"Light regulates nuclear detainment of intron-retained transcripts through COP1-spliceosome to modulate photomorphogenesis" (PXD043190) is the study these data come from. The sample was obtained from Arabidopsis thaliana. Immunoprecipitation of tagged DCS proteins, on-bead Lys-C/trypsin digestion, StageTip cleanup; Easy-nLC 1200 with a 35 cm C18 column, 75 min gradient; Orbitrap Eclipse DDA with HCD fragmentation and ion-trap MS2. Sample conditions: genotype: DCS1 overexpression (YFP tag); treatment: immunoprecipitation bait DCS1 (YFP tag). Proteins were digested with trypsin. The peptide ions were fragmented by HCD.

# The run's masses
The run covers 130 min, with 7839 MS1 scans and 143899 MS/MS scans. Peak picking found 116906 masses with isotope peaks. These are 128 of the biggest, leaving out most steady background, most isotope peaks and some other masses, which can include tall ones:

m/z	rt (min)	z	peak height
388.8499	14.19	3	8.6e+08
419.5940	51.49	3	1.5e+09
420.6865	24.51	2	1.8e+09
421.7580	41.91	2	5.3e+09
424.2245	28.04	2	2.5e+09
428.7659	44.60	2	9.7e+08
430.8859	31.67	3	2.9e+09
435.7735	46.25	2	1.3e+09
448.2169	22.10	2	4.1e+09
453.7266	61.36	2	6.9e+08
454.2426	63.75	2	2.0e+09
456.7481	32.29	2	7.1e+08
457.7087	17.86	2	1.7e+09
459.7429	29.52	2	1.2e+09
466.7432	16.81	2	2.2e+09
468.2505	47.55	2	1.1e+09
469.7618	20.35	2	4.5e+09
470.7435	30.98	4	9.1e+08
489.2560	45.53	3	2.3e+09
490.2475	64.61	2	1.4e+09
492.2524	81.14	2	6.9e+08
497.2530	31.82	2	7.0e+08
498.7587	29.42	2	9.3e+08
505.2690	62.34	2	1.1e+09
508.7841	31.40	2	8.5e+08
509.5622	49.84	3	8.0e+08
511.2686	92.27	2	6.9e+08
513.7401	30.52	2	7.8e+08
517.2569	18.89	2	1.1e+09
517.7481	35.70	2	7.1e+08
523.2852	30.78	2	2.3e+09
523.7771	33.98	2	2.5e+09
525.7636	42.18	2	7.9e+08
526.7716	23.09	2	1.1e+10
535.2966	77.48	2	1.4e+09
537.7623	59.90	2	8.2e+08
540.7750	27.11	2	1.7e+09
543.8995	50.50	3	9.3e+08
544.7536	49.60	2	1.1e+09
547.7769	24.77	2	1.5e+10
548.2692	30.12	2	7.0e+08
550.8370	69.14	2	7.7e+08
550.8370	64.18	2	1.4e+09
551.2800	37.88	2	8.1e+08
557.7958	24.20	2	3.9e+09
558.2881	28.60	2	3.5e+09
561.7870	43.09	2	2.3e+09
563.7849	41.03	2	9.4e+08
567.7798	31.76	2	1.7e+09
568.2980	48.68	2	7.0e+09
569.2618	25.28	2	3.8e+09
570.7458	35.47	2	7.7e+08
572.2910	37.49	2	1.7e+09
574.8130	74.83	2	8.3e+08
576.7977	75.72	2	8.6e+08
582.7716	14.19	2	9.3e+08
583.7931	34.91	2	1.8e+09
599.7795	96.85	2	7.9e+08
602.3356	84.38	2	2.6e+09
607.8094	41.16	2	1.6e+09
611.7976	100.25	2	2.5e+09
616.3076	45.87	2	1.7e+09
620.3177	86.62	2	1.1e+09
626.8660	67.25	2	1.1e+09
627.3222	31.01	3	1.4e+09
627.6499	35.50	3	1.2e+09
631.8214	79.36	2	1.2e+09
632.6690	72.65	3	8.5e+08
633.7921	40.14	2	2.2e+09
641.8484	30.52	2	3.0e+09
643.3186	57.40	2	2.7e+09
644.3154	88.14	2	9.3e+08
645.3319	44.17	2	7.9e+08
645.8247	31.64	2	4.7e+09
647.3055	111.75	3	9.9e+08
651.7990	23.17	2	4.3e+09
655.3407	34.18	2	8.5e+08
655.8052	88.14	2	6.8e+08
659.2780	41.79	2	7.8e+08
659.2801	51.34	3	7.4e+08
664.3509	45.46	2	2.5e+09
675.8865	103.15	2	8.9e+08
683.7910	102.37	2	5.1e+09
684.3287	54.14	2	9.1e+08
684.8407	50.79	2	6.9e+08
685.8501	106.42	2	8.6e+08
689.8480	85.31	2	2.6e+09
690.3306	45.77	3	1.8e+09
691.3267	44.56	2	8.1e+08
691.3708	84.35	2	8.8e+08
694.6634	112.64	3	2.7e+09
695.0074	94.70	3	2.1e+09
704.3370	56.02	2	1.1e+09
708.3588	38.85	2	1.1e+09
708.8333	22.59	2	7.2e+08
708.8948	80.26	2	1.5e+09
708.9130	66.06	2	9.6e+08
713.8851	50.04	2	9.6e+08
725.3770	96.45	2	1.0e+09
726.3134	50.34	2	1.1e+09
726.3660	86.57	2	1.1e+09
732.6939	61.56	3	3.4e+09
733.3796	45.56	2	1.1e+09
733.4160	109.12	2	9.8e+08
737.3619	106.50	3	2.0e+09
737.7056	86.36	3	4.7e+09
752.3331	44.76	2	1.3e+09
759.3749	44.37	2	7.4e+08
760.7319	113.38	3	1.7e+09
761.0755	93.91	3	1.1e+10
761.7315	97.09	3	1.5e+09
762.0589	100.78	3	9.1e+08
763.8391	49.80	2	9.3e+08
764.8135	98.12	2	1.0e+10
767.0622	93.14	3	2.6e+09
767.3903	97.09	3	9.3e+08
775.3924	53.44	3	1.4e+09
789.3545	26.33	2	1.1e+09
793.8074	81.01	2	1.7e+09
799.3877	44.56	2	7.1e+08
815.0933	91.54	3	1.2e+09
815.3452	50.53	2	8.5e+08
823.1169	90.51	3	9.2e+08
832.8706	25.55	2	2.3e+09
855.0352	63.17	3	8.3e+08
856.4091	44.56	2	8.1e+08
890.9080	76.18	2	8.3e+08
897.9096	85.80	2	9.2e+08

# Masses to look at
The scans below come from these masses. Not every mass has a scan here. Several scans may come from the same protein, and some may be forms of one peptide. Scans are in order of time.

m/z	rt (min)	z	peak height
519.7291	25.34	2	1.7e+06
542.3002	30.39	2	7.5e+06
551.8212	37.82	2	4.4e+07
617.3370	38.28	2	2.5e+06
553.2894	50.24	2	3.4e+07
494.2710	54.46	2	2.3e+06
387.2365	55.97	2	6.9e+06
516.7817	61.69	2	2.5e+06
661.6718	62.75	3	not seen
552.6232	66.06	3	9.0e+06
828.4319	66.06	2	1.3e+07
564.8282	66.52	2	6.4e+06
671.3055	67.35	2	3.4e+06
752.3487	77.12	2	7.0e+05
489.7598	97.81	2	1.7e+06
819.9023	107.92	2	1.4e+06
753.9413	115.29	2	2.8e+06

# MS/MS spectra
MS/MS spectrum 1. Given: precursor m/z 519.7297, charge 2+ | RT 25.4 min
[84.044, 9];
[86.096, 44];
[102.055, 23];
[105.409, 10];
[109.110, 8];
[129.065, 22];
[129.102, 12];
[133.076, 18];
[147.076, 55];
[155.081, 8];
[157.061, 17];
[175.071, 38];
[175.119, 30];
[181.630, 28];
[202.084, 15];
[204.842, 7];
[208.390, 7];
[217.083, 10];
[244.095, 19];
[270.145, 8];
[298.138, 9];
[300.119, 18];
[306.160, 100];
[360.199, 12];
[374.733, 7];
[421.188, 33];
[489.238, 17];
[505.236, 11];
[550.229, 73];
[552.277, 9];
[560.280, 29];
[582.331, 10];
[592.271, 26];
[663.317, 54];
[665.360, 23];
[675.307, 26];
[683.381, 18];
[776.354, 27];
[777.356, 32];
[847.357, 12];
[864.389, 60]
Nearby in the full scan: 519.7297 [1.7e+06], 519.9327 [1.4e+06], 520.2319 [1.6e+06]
Peak labels: {"y2": 306.16, "y4": 550.23, "y7": 864.39, "a2": 147.08, "y5": 663.32, "imm. L/I": 86.10, "b2": 175.07, "y3": 421.19, "y6": 777.36, "y1": 175.12, "imm. E": 102.06, "b3-18": 244.10, "b2-18": 157.06, "int(SN)": 202.08, "y7-17": 847.36, "imm. E-18": 84.04}
Shortlist: {"SSSNLEDMR": 0.99}

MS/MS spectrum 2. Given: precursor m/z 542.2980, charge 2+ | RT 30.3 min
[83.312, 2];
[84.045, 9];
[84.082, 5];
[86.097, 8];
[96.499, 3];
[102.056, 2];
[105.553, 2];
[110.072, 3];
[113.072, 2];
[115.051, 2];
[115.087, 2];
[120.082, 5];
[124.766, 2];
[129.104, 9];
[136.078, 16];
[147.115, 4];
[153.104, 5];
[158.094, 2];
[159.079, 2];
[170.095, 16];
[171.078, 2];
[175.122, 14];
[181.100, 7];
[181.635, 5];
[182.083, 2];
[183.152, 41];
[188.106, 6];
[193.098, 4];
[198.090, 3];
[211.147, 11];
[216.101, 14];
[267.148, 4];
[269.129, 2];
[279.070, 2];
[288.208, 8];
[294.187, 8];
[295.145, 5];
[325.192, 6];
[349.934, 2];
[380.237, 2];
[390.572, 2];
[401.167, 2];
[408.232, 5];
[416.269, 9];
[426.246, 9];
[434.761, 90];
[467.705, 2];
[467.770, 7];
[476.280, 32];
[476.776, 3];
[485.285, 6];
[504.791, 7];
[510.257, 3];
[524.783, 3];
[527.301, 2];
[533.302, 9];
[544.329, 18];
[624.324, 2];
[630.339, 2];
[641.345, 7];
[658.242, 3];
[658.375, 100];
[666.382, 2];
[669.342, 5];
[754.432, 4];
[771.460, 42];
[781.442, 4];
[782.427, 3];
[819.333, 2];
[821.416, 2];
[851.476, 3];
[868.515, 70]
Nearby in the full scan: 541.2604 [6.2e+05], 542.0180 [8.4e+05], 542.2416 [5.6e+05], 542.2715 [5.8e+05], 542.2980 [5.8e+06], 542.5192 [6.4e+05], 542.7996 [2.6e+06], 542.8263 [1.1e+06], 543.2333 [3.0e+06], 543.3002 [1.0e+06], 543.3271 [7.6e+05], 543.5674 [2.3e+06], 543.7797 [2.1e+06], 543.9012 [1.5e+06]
Peak labels: {"y5": 658.38, "y7^2+": 434.76, "y7": 868.52, "y6": 771.46, "int(PI-28)": 183.15, "y8-18^2+": 476.28, "y4": 544.33, "b3": 216.10, "y1": 175.12, "int(PI)": 211.15, "y7-17^2+": 426.25, "prec-18^2+": 533.30, "imm. Q-17": 84.05, "y3": 416.27, "imm. L/I": 86.10, "y2": 288.21, "y9-18^2+": 504.79, "y5-17": 641.35, "a3": 188.11, "y8^2+": 485.29, "int(PIN)": 325.19, "b5-18": 408.23, "b4-18": 295.15, "y6-17": 754.43, "y8-17^2+": 476.78, "b3-18": 198.09, "y1-17": 158.09, "y4-17": 527.30, "int(GT)": 159.08, "b2": 115.05}
Shortlist: {"GGTPINQQLR": 0.99}

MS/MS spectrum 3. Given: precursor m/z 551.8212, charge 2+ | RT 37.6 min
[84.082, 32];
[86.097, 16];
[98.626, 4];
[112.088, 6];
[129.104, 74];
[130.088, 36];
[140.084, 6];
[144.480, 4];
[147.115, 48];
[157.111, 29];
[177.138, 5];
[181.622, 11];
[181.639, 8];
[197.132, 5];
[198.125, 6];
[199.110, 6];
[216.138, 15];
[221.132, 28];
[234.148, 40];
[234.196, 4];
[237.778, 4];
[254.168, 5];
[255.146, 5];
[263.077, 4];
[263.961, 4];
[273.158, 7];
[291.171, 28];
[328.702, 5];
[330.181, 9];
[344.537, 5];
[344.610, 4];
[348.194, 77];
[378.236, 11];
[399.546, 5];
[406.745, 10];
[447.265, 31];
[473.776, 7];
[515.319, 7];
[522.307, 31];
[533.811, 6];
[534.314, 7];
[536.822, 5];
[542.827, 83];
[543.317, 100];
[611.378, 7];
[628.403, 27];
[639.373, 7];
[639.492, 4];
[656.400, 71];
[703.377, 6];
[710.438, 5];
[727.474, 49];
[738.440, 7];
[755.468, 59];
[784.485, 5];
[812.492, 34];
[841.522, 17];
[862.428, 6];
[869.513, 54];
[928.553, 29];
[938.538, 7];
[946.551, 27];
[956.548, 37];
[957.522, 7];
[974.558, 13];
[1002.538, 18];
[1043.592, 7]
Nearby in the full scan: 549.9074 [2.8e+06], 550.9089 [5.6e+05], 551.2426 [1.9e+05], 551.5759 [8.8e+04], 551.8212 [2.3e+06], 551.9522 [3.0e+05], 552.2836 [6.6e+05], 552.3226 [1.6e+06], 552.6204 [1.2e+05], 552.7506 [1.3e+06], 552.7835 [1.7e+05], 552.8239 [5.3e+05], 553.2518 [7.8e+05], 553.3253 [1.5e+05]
Peak labels: {"prec-17^2+": 543.32, "prec-18^2+": 542.83, "y4": 348.19, "y1-18": 129.10, "b6": 656.40, "b7": 755.47, "b9": 869.51, "a7": 727.47, "y1": 147.12, "y2": 234.15, "b10": 956.55, "y1-17": 130.09, "b8": 812.49, "imm. K-17": 84.08, "y5": 447.27, "a10": 928.55, "y3": 291.17, "a6": 628.40, "y10": 946.55, "a9": 841.52, "imm. L/I": 86.10, "y2-18": 216.14, "b7^2+": 378.24, "b8^2+": 406.75, "y4-18": 330.18, "b6-17": 639.37, "b7-17": 738.44, "y10^2+": 473.78, "y3-18": 273.16, "b10-18": 938.54, "imm. R-17": 112.09, "b2": 254.17, "b6^2+": 328.70}
Shortlist: {"RPFAAIVGGSK": 0.99}

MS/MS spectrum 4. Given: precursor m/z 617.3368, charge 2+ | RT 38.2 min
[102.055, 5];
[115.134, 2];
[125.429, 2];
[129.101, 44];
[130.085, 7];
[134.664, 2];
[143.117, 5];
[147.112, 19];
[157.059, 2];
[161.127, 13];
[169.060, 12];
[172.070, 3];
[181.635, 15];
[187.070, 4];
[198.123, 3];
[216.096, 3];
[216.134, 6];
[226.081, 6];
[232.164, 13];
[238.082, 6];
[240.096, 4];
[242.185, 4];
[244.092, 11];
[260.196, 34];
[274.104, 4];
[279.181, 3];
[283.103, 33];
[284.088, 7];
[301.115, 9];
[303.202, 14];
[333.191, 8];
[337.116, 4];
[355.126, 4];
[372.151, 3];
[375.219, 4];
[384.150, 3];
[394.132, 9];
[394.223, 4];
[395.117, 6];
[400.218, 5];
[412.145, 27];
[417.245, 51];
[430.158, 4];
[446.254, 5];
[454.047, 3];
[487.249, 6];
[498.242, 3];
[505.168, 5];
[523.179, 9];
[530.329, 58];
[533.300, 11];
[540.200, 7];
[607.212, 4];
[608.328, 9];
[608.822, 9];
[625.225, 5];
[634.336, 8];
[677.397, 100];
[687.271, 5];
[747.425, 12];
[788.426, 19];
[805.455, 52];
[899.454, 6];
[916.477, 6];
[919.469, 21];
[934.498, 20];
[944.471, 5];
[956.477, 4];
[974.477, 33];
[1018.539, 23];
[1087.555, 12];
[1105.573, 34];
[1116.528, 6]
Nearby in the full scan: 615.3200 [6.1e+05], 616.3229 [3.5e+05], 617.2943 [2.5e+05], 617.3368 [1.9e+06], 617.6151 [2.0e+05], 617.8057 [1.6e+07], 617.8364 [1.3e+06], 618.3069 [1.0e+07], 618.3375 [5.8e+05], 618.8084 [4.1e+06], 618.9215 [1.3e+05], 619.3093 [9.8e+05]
Peak labels: {"y1-18": 129.10, "y11": 1105.57, "y2": 260.20, "b10": 974.48, "y10": 1018.54, "y9": 919.47, "y1": 147.11, "b8": 788.43, "y7": 747.43, "b11": 1087.56, "y5": 533.30, "prec-18^2+": 608.33, "prec-17^2+": 608.82, "y6": 634.34, "y1-17": 130.09, "b5": 487.25, "b2": 216.13, "y4": 446.25, "int(SAD)": 274.10, "y2-18": 242.19, "y3": 375.22, "b10-18": 956.48, "b2-18": 198.12}
Shortlist: {"KSVGDLTSADLK": 0.99}

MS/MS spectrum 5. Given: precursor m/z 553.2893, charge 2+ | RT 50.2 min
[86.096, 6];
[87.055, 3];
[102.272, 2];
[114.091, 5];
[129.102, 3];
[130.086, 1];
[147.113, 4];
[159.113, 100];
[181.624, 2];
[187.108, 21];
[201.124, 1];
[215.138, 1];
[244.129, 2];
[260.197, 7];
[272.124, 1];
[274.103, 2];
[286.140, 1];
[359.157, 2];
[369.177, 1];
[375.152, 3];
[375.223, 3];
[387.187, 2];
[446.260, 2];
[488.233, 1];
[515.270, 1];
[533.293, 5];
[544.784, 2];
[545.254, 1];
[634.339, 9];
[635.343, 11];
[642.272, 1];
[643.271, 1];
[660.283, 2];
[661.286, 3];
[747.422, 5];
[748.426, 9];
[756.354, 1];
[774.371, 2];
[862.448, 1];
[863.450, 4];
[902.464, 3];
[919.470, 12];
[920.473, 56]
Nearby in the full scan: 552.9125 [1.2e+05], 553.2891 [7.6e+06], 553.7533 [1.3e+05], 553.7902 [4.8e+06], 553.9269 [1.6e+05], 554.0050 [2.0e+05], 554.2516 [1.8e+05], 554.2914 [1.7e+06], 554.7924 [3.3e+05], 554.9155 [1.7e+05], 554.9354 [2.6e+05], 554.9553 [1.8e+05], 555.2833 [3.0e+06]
Against scan 4, this peptide measures about 128.10 Da lighter. The peaks in common include scan 4's y1, y2, y3, y4, y5, y6, y7 and y9. Moved by the same mass: scan 4's b5 to 359.16 (b4 here).
Peak labels: {"a2": 159.11, "b2": 187.11, "y9": 919.47, "y6": 634.34, "y2": 260.20, "imm. L/I": 86.10, "y5": 533.29, "y7": 747.42, "y1": 147.11, "y3": 375.22, "int(TSAD)": 375.15, "y1-18": 129.10, "y4": 446.26, "b4": 359.16, "int(GDLT)": 387.19, "int(SAD)": 274.10, "b3": 244.13, "int(GDL)": 286.14, "int(LT)": 215.14, "int(VGD)": 272.12, "y1-17": 130.09, "y8": 862.45}
Shortlist: {"SVGDLTSADLK": 0.99}

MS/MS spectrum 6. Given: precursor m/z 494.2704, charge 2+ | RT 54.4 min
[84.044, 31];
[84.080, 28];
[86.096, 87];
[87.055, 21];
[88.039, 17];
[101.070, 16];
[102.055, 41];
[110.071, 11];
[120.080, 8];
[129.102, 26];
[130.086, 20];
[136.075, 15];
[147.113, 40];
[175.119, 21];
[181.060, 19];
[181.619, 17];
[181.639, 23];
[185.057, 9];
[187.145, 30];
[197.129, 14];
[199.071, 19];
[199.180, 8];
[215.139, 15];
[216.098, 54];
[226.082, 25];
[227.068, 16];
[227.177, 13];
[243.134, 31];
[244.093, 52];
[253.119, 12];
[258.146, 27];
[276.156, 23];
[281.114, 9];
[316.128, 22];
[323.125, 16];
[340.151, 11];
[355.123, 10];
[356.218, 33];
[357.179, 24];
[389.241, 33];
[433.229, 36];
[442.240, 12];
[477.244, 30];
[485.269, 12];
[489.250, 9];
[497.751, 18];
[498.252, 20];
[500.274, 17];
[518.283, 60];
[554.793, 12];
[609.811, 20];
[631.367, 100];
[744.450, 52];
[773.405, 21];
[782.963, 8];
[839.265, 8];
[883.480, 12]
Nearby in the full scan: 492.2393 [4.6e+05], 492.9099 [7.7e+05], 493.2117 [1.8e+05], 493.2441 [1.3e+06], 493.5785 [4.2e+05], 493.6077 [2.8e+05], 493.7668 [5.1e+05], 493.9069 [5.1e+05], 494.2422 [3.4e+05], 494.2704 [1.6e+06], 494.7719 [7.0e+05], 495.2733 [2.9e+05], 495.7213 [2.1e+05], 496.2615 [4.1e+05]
Peak labels: {"y5": 631.37, "imm. L/I": 86.10, "y4": 518.28, "a2": 216.10, "b2": 244.09, "y6": 744.45, "imm. E": 102.06, "y1": 147.11, "y3": 389.24, "int(ELI)": 356.22, "int(EL)": 243.13, "imm. E-18": 84.04, "imm. K-17": 84.08, "y2-18": 258.15, "y1-18": 129.10, "b2-18": 226.08, "b3": 357.18, "y2": 276.16, "a1": 87.06, "y1-17": 130.09, "y4-18": 500.27, "b2-17": 227.07, "int(EL-28)": 215.14, "int(LI)": 227.18, "prec-18^2+": 485.27, "b3-17": 340.15, "int(LI-28)": 199.18}
Shortlist: {"NELIELEK": 0.99}

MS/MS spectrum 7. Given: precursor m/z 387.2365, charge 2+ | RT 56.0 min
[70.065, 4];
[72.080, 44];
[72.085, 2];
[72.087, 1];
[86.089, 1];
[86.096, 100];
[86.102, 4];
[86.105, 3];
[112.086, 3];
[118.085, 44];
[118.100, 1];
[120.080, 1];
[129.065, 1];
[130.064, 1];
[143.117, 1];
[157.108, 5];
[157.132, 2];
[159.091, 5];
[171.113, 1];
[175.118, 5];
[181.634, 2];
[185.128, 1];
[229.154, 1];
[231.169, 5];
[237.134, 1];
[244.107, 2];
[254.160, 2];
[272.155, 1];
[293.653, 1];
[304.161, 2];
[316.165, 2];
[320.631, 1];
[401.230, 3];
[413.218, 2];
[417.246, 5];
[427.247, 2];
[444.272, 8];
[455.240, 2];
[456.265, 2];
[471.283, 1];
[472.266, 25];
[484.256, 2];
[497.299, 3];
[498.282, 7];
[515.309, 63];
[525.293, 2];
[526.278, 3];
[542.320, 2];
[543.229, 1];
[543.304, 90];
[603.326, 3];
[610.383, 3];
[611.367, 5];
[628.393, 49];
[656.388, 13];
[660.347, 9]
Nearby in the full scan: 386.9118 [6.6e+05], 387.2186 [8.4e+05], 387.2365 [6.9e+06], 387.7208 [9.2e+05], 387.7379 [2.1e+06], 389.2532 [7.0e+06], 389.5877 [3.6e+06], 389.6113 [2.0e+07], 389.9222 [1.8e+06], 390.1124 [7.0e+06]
Peak labels: {"imm. L/I": 86.10, "b5": 543.30, "a5": 515.31, "a6": 628.39, "y1": 118.09, "imm. V": 72.08, "b4": 472.27, "b6": 656.39, "a4": 444.27, "y2": 231.17, "imm. P": 70.07, "b3": 401.23, "b5-17": 526.28, "imm. R-17": 112.09, "int(AI-28)": 157.13, "b5-18": 525.29, "b2": 254.16, "int(PFA)": 316.17, "b4-17": 455.24, "b2-17": 237.13, "imm. F": 120.08, "b5^2+": 272.16, "int(AI)": 185.13}
Shortlist: {"RPFAAIV": 0.95}

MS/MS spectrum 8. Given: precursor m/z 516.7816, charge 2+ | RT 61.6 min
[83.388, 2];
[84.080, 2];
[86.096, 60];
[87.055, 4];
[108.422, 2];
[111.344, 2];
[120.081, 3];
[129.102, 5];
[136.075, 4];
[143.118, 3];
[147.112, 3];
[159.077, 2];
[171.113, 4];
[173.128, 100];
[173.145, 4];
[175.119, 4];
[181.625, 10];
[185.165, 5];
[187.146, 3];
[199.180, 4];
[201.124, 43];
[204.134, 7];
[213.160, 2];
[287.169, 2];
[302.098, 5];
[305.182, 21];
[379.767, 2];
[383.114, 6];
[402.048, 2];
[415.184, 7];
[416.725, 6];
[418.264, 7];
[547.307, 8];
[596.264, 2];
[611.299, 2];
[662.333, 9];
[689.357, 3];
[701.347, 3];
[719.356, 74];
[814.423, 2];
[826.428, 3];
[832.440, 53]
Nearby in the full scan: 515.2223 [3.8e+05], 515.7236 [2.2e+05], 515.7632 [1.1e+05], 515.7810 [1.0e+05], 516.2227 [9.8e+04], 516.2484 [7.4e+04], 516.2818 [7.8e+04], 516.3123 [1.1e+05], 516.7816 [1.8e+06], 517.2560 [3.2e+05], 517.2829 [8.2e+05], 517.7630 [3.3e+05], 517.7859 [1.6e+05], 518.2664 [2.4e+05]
Peak labels: {"a2": 173.13, "y7": 719.36, "imm. L/I": 86.10, "y8": 832.44, "b2": 201.12, "y3": 305.18, "y6": 662.33, "y5": 547.31, "y2": 204.13, "int(IGDE)": 415.18, "y4": 418.26, "y8^2+": 416.73, "y1-18": 129.10, "int(GDE)": 302.10, "int(IG)": 171.11, "y1": 147.11, "int(IG-28)": 143.12, "y7-18": 701.35, "int(TG)": 159.08, "y3-18": 287.17, "y8-18": 814.42, "imm. K-17": 84.08}
Shortlist: {"SLIGDELTGK": 0.99}

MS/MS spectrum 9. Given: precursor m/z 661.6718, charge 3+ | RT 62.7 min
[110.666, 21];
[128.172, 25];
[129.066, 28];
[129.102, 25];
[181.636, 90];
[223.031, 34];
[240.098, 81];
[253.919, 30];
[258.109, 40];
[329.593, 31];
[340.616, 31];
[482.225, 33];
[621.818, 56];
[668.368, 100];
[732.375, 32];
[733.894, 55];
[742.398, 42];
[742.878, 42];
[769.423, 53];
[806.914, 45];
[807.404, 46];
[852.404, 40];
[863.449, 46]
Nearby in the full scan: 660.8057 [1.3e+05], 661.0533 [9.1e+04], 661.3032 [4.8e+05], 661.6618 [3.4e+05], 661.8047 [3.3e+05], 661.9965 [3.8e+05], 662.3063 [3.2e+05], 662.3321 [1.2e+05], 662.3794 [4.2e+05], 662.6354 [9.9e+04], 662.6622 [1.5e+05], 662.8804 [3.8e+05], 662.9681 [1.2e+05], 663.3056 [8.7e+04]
Peak labels: {"y6": 668.37, "b2-18": 240.10, "y11^2+": 621.82, "y7": 769.42, "y15^2+": 863.45, "y14^2+": 806.91, "y13^2+": 742.40, "b2": 258.11, "b4-18": 482.23}
Shortlist: {"EQLEQLSEEKTPEGLPR": 0.90}

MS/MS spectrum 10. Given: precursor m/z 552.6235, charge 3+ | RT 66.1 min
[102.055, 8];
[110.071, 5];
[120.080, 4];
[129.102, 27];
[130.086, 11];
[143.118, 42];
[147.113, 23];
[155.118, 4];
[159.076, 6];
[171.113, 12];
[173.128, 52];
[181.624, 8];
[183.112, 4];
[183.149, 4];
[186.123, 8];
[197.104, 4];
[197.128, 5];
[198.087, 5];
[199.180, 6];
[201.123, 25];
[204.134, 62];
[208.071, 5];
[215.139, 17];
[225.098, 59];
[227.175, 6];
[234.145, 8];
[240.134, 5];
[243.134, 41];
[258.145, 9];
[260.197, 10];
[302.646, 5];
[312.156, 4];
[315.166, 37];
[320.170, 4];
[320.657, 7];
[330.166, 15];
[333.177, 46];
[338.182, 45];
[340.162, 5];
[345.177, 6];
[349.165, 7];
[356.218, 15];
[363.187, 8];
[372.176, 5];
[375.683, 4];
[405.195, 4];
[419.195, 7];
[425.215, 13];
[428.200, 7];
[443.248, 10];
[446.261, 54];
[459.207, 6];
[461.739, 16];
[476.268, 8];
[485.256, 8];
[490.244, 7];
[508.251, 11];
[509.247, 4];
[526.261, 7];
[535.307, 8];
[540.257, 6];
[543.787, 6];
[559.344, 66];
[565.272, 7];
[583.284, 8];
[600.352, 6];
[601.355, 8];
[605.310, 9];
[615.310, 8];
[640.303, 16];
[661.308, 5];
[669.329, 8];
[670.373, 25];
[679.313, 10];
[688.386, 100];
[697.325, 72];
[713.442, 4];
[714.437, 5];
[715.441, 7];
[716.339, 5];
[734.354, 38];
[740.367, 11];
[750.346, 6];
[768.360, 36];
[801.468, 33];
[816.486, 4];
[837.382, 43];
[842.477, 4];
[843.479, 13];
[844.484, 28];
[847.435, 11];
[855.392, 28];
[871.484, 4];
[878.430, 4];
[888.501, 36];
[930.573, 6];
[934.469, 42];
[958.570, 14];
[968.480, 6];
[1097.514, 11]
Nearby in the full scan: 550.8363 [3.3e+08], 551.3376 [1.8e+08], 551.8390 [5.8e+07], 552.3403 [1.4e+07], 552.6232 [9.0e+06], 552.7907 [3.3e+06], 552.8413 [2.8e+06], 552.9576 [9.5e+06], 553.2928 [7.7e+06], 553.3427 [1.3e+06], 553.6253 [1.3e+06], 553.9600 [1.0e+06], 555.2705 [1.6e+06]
Peak labels: {"y6": 688.39, "b8": 697.33, "y5": 559.34, "y2": 204.13, "b2": 225.10, "y4": 446.26, "int(IS-28)": 173.13, "y3": 333.18, "b3": 338.18, "b10-18": 837.38, "int(LE)": 243.13, "y3-18": 315.17, "y8": 888.50, "b9": 768.36, "y7": 801.47, "b10": 855.39, "y1-18": 129.10, "y6-18": 670.37, "int(IS)": 201.12, "y1": 147.11, "int(LE-28)": 215.14, "b7": 640.30, "int(SLE)": 330.17, "int(LEL)": 356.22, "b4": 425.22, "b12": 1097.51, "y1-17": 130.09, "a9": 740.37, "b5-18": 508.25, "b8-18": 679.31, "int(SLEL)": 443.25, "a8": 669.33, "y2-18": 186.12, "b6": 583.28, "imm. E": 102.06, "int(ELLE)": 485.26, "b7^2+": 320.66, "b10-18^2+": 419.20, "b8^2+": 349.17, "b6-18": 565.27, "b10^2+": 428.20, "b5": 526.26, "int(LL-28)": 199.18, "b9-18": 750.35, "b11": 968.48, "int(LL)": 227.18, "int(TG)": 159.08, "b12-18^2+": 540.26, "b8-18^2+": 340.16, "imm. H": 110.07, "a2": 197.10, "y8-17": 871.48, "b9-18^2+": 375.68, "int(SLE-18)": 312.16, "b3-18": 320.17, "int(IS-18)": 183.11}
Shortlist: {"SHISTGGGASLELLEGK": 0.99}

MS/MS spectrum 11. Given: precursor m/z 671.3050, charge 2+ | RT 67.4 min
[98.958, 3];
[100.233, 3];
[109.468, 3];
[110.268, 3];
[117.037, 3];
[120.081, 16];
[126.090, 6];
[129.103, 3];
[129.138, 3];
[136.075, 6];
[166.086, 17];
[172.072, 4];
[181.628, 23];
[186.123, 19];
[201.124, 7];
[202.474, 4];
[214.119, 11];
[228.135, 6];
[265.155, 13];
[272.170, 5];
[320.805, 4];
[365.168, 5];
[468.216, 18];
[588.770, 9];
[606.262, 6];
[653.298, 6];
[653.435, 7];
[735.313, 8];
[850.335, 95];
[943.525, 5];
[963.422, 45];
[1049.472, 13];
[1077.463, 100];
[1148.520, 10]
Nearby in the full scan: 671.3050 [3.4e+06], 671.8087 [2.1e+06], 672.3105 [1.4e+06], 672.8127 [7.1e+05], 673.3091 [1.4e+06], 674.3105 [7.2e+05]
Peak labels: {"b9": 1077.46, "b7": 850.34, "b8": 963.42, "int(NV-28)": 186.12, "y1": 166.09, "imm. F": 120.08, "y2": 265.16, "a9": 1049.47, "int(NV)": 214.12, "b10^2+": 588.77, "b6": 735.31, "b5": 606.26, "int(IN)": 228.14, "imm. Y": 136.08, "b2": 172.07}
Shortlist: {"GNYRDEDINVF": 0.99}

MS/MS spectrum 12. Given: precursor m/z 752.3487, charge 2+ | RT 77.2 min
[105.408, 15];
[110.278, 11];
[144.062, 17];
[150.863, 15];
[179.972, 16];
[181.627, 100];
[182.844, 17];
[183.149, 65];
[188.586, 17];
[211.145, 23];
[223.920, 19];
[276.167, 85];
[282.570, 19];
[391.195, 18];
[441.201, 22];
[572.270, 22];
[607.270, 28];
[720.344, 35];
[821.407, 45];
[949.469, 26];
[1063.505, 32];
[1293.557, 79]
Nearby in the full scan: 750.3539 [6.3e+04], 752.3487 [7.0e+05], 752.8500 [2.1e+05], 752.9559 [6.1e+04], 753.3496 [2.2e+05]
Peak labels: {"y2": 276.17, "y11": 1293.56, "a2": 183.15, "y7": 821.41, "y9": 1063.51, "y5": 607.27, "y8": 949.47, "b2": 211.15, "b4": 441.20, "y3": 391.20}
Shortlist: {"PLDDNQTITDDTR": 0.99}

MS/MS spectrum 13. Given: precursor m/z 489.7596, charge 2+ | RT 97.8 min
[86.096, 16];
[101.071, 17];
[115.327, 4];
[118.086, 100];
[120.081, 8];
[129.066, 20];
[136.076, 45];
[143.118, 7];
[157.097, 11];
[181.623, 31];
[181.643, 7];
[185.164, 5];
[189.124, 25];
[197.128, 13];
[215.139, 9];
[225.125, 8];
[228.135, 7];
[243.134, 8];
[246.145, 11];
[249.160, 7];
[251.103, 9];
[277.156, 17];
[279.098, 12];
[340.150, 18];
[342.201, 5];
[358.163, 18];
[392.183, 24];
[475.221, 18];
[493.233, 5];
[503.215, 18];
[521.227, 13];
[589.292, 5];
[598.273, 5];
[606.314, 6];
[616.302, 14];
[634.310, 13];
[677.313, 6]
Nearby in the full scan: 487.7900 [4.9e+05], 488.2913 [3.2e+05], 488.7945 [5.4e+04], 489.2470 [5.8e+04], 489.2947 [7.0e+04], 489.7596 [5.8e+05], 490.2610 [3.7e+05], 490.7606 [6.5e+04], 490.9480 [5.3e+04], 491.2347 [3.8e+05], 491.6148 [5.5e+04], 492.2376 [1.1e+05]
Peak labels: {"y1": 118.09, "imm. Y": 136.08, "y2": 189.12, "int(LDY)": 392.18, "int(GA)": 129.07, "b3-18": 340.15, "b3": 358.16, "b4-18": 503.22, "int(YL)": 277.16, "int(GA-28)": 101.07, "imm. L/I": 86.10, "b5-18": 616.30, "b5": 634.31, "b4": 521.23, "int(DY)": 279.10, "y3": 246.15, "int(VG)": 157.10, "a2": 215.14, "int(DY-28)": 251.10, "b2-18": 225.13, "b2": 243.13, "y3-18": 228.14, "int(YL-28)": 249.16, "a5": 606.31, "a4": 493.23}
Shortlist: {"ELDYLVGAV": 0.99}

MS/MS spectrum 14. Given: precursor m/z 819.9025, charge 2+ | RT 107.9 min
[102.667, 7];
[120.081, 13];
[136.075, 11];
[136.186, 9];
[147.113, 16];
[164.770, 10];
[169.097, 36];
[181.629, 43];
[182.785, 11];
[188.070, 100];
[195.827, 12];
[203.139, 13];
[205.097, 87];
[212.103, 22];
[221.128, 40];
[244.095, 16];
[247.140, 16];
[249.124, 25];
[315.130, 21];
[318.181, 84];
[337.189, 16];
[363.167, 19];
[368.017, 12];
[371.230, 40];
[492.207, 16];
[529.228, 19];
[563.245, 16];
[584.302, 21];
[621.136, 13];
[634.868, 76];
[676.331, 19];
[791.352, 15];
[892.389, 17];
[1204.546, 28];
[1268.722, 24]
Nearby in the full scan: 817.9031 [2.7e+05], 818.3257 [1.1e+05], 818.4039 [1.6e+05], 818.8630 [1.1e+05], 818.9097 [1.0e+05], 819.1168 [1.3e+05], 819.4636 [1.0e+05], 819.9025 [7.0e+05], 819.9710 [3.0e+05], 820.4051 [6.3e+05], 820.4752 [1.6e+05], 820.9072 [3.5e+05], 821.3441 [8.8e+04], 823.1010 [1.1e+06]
Peak labels: {"y1": 205.10, "y2": 318.18, "a2": 221.13, "b11-18": 1204.55, "b2": 249.12, "int(NEA)": 315.13, "b6": 676.33, "b3": 363.17, "b5": 563.25, "b4": 492.21, "int(NE)": 244.10, "b7": 791.35, "imm. F": 120.08}
Shortlist: {"TFNEALDTTQTVIW": 0.99}

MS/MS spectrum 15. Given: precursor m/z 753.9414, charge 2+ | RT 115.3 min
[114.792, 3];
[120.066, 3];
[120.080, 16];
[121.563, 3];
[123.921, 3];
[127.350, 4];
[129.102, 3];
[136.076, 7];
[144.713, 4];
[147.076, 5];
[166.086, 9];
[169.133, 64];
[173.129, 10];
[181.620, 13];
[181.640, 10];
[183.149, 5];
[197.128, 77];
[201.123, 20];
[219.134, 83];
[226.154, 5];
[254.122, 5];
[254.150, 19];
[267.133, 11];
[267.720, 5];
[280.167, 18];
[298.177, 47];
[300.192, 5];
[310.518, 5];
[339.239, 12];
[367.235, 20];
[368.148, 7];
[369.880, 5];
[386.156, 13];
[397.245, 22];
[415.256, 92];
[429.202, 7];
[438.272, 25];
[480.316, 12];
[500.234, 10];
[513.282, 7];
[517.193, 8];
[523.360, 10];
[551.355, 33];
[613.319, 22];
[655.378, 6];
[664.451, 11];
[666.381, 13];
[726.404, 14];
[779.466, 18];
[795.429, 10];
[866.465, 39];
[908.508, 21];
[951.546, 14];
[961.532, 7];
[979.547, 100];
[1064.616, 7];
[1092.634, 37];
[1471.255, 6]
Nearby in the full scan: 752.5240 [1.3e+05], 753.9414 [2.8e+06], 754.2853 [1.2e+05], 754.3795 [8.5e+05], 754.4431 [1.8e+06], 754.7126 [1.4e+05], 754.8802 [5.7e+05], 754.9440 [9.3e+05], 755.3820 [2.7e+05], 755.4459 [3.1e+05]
Peak labels: {"b10": 979.55, "y4": 415.26, "y2": 219.13, "int(PV)": 197.13, "int(PV-28)": 169.13, "int(PVT)": 298.18, "b11": 1092.63, "b6": 551.36, "int(PGVIA)": 438.27, "y4-18": 397.25, "b9": 908.51, "b4": 367.24, "y2-18": 201.12, "int(PGV)": 254.15, "b8": 779.47, "int(PVT-18)": 280.17, "a10": 951.55, "b5": 480.32, "a4": 339.24, "a6": 523.36, "b10-18": 961.53, "a2": 183.15, "y3-18": 300.19}
Shortlist: {"LPGVIALDEAIPVTV": 0.99}

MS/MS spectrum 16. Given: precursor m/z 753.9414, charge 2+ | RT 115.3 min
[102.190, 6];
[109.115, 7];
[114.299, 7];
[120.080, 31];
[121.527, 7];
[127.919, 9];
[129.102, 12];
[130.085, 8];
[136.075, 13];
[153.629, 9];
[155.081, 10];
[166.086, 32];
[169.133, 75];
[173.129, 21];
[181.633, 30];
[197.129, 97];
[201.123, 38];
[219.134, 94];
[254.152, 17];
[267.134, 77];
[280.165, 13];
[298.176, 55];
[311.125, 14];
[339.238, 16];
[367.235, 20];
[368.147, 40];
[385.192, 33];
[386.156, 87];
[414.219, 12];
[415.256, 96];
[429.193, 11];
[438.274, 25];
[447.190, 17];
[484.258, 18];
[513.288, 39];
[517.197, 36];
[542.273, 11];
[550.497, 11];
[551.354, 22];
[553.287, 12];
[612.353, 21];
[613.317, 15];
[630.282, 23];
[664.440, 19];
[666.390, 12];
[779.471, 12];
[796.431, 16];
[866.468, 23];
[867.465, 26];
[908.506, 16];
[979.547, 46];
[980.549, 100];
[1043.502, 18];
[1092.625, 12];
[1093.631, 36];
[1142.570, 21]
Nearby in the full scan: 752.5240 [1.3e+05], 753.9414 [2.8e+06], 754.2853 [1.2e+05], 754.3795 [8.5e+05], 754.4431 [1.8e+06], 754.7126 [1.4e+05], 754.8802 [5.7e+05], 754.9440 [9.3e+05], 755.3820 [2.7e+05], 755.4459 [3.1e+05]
The same precursor as scan 15 and at about the same time. Shared peaks include scan 15's b4, b6, b8, b9, b10, b11, y2 and y4.
Peak labels: {"y4": 415.26, "y2": 219.13, "int(PVT)": 298.18, "b10": 979.55, "y2-18": 201.12, "int(PGVIA)": 438.27, "b6": 551.35, "b4": 367.24, "b7": 664.44, "int(PGV)": 254.15, "a4": 339.24, "b9": 908.51, "int(PVT-18)": 280.17, "b8": 779.47, "b11": 1092.63}
Shortlist: {"LPGVIALDEAIPVTV": 0.99}

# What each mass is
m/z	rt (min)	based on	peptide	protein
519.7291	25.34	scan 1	SSSNLEDMR	AT3G11560 protein (Q8H0W4)
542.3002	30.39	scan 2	GGTPINQQLR	RH37
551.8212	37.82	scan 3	RPFAAIVGGSK	PGK1 (or a close relative)
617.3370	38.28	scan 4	KSVGDLTSADLK	PGK1
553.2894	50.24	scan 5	SVGDLTSADLK	PGK1
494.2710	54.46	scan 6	NELIELEK	AT3G11560 protein (Q8H0W4)
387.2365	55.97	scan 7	RPFAAIV	PGK1 (or a close relative)
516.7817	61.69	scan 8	SLIGDELTGK	AT3G11560 protein (Q8H0W4)
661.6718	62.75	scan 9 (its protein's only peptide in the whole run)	EQLEQLSEEKTPEGLPR	mannose-1-phosphate guanylyltransferase (A0A178V7C0) (rests on one peptide)
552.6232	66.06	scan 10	SHISTGGGASLELLEGK	PGK1 (or a close relative)
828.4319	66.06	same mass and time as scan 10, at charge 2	SHISTGGGASLELLEGK	PGK1 (or a close relative)
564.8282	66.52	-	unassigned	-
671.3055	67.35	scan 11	GNYRDEDINVF	AT3G11560 protein (Q8H0W4)
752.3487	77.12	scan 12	PLDDNQTITDDTR	PGK1
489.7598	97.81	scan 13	ELDYLVGAV	PGK1 (or a close relative)
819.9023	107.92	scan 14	TFNEALDTTQTVIW	PGK1 (or a close relative)
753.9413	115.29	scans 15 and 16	LPGVIALDEAIPVTV	PGK1

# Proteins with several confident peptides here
- Scans 1, 6, 8 and 11: 4 peptides of AT3G11560 protein (At3g11560, Q8H0W4). These scans cover residues 89-97, 176-186, 696-703 and 780-789 of its 872 residues.
- Scans 3, 4, 5, 7, 10, 12, 13, 14, 15 and 16: 9 peptides of Phosphoglycerate kinase 1, chloroplastic (PGK1, Q9LD57). These scans cover residues 80-91, 104-116, 254-262, 267-277, 382-395, 449-465 and 467-481 of its 481 residues. 5 of the peptides could also come from a close relative.